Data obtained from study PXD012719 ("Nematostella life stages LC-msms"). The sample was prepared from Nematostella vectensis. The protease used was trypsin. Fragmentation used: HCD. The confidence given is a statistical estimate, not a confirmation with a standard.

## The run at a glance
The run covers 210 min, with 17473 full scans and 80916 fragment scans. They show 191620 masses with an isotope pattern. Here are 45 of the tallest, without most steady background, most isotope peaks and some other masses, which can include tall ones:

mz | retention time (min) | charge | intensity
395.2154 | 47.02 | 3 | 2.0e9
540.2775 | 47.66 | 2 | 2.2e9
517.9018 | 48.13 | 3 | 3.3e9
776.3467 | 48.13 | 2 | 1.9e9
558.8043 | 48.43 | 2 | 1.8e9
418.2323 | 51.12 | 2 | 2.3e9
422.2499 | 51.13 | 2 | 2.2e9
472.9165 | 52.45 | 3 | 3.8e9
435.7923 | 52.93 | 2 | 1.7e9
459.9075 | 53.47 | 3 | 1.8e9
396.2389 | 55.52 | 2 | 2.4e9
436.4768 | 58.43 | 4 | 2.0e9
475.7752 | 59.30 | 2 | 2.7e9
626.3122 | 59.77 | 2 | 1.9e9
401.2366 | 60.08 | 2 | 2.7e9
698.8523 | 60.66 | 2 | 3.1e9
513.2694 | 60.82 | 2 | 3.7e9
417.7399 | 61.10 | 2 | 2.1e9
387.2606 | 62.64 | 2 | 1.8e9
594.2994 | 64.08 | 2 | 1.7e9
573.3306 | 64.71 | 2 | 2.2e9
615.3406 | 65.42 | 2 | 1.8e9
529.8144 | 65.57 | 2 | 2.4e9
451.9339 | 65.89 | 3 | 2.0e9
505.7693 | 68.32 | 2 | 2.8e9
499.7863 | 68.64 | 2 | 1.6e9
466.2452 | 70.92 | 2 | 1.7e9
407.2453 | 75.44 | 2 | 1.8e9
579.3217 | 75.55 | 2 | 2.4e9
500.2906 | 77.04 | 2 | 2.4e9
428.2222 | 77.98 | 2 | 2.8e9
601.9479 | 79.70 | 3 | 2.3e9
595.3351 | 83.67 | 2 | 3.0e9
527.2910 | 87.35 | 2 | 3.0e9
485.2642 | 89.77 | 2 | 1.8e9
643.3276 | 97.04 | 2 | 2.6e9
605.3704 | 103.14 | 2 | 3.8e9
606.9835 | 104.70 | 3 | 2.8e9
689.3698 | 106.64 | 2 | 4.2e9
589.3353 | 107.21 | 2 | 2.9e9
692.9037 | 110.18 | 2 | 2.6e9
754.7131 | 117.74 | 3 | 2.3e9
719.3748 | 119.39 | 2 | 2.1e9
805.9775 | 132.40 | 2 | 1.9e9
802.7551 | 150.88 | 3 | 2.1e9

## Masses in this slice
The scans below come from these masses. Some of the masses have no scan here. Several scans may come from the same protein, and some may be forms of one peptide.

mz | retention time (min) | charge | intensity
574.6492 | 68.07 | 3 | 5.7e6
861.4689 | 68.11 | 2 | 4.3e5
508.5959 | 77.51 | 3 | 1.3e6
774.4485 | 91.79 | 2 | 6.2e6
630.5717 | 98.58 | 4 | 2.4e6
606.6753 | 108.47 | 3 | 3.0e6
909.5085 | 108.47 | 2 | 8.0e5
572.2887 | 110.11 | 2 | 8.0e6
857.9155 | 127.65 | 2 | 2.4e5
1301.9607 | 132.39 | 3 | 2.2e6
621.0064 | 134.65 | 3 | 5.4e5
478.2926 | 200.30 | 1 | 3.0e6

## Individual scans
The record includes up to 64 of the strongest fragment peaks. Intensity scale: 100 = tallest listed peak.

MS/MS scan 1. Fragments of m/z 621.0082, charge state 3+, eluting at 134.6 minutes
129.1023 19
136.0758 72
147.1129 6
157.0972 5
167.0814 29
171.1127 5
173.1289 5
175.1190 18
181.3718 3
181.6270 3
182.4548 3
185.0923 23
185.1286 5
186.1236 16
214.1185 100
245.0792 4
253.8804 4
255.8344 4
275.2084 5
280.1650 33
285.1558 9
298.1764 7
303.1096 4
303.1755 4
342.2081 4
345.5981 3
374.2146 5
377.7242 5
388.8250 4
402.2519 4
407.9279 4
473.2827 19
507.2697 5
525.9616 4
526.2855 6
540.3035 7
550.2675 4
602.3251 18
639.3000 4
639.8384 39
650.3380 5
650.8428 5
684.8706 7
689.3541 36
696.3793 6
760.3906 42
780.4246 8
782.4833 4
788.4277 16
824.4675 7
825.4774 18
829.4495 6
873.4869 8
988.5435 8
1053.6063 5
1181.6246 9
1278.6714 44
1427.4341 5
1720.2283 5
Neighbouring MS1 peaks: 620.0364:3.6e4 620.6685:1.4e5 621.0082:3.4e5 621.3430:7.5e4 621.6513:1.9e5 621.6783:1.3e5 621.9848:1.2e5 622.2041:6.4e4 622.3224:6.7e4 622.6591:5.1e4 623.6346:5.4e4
Matched peaks: none
Peptide call: unidentified

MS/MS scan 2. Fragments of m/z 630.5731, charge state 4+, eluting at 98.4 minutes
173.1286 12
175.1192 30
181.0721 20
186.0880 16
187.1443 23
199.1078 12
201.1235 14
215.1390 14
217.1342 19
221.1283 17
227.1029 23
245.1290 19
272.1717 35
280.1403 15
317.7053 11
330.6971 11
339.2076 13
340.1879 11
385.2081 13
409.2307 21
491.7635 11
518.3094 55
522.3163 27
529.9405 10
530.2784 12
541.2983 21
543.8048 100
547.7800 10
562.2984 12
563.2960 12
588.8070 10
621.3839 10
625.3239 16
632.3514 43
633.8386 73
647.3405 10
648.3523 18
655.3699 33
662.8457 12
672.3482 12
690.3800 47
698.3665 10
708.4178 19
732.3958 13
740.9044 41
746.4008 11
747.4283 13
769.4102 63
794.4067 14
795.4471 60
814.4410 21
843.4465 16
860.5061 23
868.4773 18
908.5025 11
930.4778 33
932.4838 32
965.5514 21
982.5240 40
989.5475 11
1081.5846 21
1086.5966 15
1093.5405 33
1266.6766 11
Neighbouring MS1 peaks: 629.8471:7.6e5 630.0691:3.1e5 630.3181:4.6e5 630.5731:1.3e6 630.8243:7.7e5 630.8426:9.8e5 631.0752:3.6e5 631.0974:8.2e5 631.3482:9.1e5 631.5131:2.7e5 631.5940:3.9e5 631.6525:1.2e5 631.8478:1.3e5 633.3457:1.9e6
Matched peaks: 175.1192 = y1, 272.1717 = y2, 409.2307 = y3, 522.3163 = y4, 621.3839 = y5, 708.4178 = y6, 795.4471 = y7, 965.5514 = y9, 563.2960 = y10++, 672.3482 = y12++, 794.4067 = y14++, 529.9405 = y14+++, 518.3094 = b5, 932.4838 = b9, 588.8070 = b11++, 530.2784 = y14+++ M+1
Peptide call: GKGFKGEDLPFFAC(+57.02)GISSVIHPR, strong

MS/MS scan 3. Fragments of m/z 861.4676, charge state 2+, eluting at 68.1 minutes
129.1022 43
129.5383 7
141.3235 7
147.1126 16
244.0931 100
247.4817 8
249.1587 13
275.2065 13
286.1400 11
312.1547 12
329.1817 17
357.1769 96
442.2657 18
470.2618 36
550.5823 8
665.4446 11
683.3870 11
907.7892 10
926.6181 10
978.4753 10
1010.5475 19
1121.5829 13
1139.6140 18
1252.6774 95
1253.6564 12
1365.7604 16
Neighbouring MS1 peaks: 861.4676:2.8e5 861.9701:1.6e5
Matched peaks: 147.1126 = y1, 275.2065 = y2, 1010.5475 = y8, 1252.6774 = y10, 1365.7604 = y11, 683.3870 = y11++, 244.0931 = b3, 357.1769 = b4, 470.2618 = b5, 129.1022 = y1-H2O, 1121.5829 = y9-H2O, 329.1817 = a4, 442.2657 = a5
Peptide call: GDALILEETDKVYKK, very strong

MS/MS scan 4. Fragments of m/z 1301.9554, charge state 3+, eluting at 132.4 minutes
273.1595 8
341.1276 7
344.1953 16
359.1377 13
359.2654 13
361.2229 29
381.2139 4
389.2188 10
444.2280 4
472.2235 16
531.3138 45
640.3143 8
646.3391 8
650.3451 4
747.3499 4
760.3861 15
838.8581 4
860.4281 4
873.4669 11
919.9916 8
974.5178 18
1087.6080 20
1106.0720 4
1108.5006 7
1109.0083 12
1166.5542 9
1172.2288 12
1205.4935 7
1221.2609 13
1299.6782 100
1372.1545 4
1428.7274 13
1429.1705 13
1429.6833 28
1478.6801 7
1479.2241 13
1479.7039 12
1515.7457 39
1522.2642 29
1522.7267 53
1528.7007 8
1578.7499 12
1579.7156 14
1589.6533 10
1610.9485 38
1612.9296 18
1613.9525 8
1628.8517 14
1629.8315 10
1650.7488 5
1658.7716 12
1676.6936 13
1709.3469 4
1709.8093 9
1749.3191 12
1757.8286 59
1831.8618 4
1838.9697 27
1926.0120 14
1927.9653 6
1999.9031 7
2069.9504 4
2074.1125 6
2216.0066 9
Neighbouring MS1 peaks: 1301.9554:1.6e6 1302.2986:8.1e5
Matched peaks: 359.2654 = y3, 531.3138 = y5, 646.3391 = y6, 760.3861 = y7, 873.4669 = y8, 974.5178 = y9, 1087.6080 = y10, 1299.6782 = y12, 650.3451 = y12++, 1428.7274 = y13, 1515.7457 = y14, 1628.8517 = y15, 1838.9697 = y17, 919.9916 = y17++, 1926.0120 = y18, 1372.1545 = y24++, 1429.6833 = y25++, 1479.2241 = y26++, 1522.7267 = y27++, 1709.8093 = y30++, 1831.8618 = y32++, 389.2188 = b4, 747.3499 = b7, 860.4281 = b8, 1650.7488 = y29-NH3++, 1749.3191 = y31-H2O++, 361.2229 = a4, 341.1276 = int. PTC(+57.02)-H2O, 359.1377 = int. PTC(+57.02), 472.2235 = int. PTC(+57.02)I
Peptide call: GIAFPTC(+57.02)ISVN(+0.98)NC(+57.02)VC(+57.02)HFSPLLSEPDITLNDGDLVK, moderate; GIAFPTC(+57.02)ISVNN(+0.98)C(+57.02)VC(+57.02)HFSPLLSEPDITLNDGDLVK, very weak
Same sequence; the site is what is uncertain.

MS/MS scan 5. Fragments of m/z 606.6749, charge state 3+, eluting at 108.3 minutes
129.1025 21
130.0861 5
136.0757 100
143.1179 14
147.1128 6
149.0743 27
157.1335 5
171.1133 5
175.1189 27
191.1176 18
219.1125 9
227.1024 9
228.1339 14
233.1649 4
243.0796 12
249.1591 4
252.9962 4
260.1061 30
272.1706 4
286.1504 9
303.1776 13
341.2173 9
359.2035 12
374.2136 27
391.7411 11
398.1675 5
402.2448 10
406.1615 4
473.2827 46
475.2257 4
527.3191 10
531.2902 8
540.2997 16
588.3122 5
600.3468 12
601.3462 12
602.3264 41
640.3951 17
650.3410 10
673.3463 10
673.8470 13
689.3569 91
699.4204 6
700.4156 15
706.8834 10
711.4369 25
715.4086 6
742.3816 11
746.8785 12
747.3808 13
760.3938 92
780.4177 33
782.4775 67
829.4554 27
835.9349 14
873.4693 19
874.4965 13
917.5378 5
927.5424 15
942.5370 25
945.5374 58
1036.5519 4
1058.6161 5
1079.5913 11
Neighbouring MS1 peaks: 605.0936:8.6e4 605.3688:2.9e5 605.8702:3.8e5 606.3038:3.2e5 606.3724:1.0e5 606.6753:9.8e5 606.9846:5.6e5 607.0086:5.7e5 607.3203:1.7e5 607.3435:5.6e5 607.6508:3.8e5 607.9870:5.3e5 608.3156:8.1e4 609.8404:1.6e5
Matched peaks: 175.1189 = y1, 303.1776 = y2, 374.2136 = y3, 473.2827 = y4, 602.3264 = y5, 689.3569 = y6, 760.3938 = y7, 873.4693 = y8, 1036.5519 = y9, 540.2997 = y15+++, 527.3191 = b5, 640.3951 = b6, 711.4369 = b7, 782.4775 = b8, 391.7411 = b8++, 945.5374 = b9, 1058.6161 = b10, 286.1504 = y2-NH3, 742.3816 = y7-H2O, 917.5378 = a9, 143.1179 = int. VA-CO, 171.1133 = int. VA, 136.0757 = imm Y
Peptide call: KADVLLAAYLASEVAQR, very strong

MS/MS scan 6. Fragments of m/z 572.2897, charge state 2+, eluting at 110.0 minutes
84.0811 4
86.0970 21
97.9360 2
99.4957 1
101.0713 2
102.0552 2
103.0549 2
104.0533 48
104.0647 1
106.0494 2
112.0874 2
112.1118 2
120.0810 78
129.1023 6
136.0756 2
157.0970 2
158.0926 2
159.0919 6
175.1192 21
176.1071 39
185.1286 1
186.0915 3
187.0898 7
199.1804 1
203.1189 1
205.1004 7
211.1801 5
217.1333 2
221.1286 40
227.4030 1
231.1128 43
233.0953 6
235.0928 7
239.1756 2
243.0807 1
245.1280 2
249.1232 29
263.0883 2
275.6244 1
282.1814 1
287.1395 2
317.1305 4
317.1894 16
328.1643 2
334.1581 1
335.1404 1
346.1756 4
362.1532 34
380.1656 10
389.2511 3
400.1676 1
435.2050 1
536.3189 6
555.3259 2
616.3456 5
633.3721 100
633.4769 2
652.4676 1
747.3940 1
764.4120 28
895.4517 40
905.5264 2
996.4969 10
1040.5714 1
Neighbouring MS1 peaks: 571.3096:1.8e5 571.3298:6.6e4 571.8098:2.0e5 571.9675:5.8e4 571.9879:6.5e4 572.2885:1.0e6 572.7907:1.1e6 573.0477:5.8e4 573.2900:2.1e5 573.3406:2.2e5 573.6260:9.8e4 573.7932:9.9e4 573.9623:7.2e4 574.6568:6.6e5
Matched peaks: 175.1192 = y1, 389.2511 = y3, 536.3189 = y4, 633.3721 = y5, 317.1894 = y5++, 764.4120 = y6, 895.4517 = y7, 996.4969 = y8, 249.1232 = b2, 380.1656 = b3, 158.0926 = y1-NH3, 616.3456 = y5-NH3, 231.1128 = b2-H2O, 362.1532 = b3-H2O, 221.1286 = a2, 205.1004 = int. TM-CO, 217.1333 = int. PF-CO, 233.0953 = int. TM, 235.0928 = int. MM-CO, 245.1280 = int. PF, 263.0883 = int. MM, 328.1643 = int. PFT-H2O, 346.1756 = int. PFT, 86.0970 = imm L/I, 104.0533 = imm M, 112.0874 = imm R-NH3, 120.0810 = imm F
Peptide call: FTMMPFTLR, very strong

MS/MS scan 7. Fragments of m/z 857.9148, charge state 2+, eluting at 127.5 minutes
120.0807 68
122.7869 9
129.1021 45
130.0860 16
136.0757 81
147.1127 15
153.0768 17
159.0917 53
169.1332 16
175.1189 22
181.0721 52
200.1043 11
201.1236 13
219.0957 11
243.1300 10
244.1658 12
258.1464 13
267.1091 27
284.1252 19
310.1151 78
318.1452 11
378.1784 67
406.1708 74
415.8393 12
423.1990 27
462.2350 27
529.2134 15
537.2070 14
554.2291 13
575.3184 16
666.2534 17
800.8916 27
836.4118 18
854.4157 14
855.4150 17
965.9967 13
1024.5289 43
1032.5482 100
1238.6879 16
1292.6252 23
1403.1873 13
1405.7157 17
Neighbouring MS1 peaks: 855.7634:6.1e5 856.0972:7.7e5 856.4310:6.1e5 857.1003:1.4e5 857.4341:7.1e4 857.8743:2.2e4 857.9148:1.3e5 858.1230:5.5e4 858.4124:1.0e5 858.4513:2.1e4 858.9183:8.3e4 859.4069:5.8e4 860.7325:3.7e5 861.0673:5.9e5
Matched peaks: 147.1127 = y1, 462.2350 = y3, 575.3184 = y4, 1032.5482 = y8, 1292.6252 = y10, 1405.7157 = y11, 181.0721 = b1, 310.1151 = b2, 423.1990 = b3, 129.1021 = y1-H2O, 130.0860 = y1-NH3, 258.1464 = y2-H2O, 153.0768 = a1, 120.0807 = imm F, 159.0917 = imm W
Peptide call: (+43.01)-HELMEPFNVLWEK, strong

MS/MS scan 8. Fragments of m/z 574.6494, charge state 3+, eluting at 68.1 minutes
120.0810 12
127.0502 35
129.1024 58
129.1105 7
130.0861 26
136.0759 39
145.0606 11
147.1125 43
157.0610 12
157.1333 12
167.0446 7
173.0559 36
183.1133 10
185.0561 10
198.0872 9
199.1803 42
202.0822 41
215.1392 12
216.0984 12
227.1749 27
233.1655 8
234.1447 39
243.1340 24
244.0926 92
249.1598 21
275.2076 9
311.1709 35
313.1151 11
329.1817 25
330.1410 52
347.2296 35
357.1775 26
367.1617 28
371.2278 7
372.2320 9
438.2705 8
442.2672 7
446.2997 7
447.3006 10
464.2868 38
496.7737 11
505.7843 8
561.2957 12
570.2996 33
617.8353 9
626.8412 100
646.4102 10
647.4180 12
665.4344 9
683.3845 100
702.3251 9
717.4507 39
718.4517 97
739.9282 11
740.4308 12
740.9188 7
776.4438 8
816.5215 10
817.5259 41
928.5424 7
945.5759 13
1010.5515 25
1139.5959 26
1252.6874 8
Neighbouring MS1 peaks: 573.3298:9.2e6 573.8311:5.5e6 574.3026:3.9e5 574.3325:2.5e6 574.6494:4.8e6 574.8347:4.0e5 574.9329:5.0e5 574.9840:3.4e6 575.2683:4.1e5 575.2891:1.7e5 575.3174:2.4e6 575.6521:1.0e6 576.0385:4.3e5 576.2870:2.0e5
Same neutral mass as scan 3, in a different charge state and at about the same time. Shared peaks include scan 3's b3, b4, y1, y2, y8, y10 and y11++.
Matched peaks: 147.1125 = y1, 275.2076 = y2, 438.2705 = y3, 665.4344 = y5, 1010.5515 = y8, 505.7843 = y8++, 1139.5959 = y9, 570.2996 = y9++, 1252.6874 = y10, 626.8412 = y10++, 683.3845 = y11++, 739.9282 = y12++, 173.0559 = b2, 244.0926 = b3, 357.1775 = b4, 129.1024 = y1-H2O, 130.0861 = y1-NH3, 496.7737 = y8-H2O++, 561.2957 = y9-H2O++, 617.8353 = y10-H2O++, 145.0606 = a2, 216.0984 = a3, 329.1817 = a4, 199.1803 = int. LI-CO, 215.1392 = int. LE-CO, 227.1749 = int. LI, 243.1340 = int. LE, 136.0759 = imm Y, 740.4308 = y12++ M+1
Peptide call: GDALILEETDKVYKK, very strong

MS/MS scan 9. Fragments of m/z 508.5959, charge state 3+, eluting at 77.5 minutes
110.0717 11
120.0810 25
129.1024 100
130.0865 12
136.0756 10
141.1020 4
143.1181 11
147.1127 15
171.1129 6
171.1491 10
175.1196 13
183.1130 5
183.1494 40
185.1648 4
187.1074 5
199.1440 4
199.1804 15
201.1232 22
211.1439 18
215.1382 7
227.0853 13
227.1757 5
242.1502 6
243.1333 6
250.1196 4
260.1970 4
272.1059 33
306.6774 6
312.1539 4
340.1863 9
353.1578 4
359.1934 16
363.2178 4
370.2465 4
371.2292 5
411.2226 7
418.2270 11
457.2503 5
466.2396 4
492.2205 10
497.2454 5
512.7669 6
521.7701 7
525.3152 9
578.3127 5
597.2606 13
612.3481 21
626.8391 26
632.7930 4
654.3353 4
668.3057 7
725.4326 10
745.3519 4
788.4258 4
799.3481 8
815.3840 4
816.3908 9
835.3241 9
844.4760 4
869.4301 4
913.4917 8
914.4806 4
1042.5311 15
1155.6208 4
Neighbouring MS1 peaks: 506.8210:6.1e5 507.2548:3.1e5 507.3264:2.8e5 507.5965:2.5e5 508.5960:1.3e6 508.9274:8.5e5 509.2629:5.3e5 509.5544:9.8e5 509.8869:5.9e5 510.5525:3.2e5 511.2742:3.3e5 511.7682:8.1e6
Matched peaks: 147.1127 = y1, 260.1970 = y2, 525.3152 = y4, 612.3481 = y5, 306.6774 = y5++, 725.4326 = y6, 363.2178 = y6++, 913.4917 = y8, 457.2503 = y8++, 1042.5311 = y9, 521.7701 = y9++, 1155.6208 = y10, 578.3127 = y10++, 626.8391 = y11++, 418.2270 = y11+++, 272.1059 = b2, 668.3057 = b6, 799.3481 = b7, 632.7930 = b11++, 129.1024 = y1-H2O, 130.0865 = y1-NH3, 370.2465 = y3-H2O, 371.2292 = y3-NH3, 512.7669 = y9-H2O++, 340.1863 = int. PIE, 353.1578 = int. SHQ, 466.2396 = int. LSHQ, 110.0717 = imm H
Peptide call: C(+39.99)KPIEGMLSHQLK, moderate

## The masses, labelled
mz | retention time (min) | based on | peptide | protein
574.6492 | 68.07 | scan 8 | GDALILEETDKVYKK | Peptidase M24 domain-containing protein (A7SKM1)
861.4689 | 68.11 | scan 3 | GDALILEETDKVYKK | Peptidase M24 domain-containing protein (A7SKM1)
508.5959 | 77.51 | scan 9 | C(+39.99)KPIEGMLSHQLK (uncertain) | Peptidase M24 domain-containing protein (A7SKM1), if the peptide is right
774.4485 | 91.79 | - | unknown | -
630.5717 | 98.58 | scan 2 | GKGFKGEDLPFFAC(+57.02)GISSVIHPR | coproporphyrinogen oxidase (A7S4S5)
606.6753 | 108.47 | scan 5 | KADVLLAAYLASEVAQR | Peptidase M24 domain-containing protein (A7SKM1)
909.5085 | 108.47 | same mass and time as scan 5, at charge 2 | KADVLLAAYLASEVAQR | Peptidase M24 domain-containing protein (A7SKM1)
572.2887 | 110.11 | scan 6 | FTMMPFTLR | Peptidase M24 domain-containing protein (A7SKM1)
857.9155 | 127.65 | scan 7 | (+43.01)-HELMEPFNVLWEK | Peptidase M24 domain-containing protein (A7SKM1)
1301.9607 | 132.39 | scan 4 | GIAFPTC(+57.02)ISVN(+0.98)NC(+57.02)VC(+57.02)HFSPLLSEPDITLNDGDLVK (site uncertain) | Peptidase M24 domain-containing protein (A7SKM1)
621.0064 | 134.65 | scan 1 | unknown | -
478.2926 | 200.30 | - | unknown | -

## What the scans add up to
- Scans 3, 4, 5, 6, 7 and 8: 5 peptides of Peptidase M24 domain-containing protein (NEMVEDRAFT_v1g171629, A7SKM1). These scans cover residues 56-70, 77-111, 143-159, 276-284 and 302-314 of its 397 residues. Scan 9 may belong here too.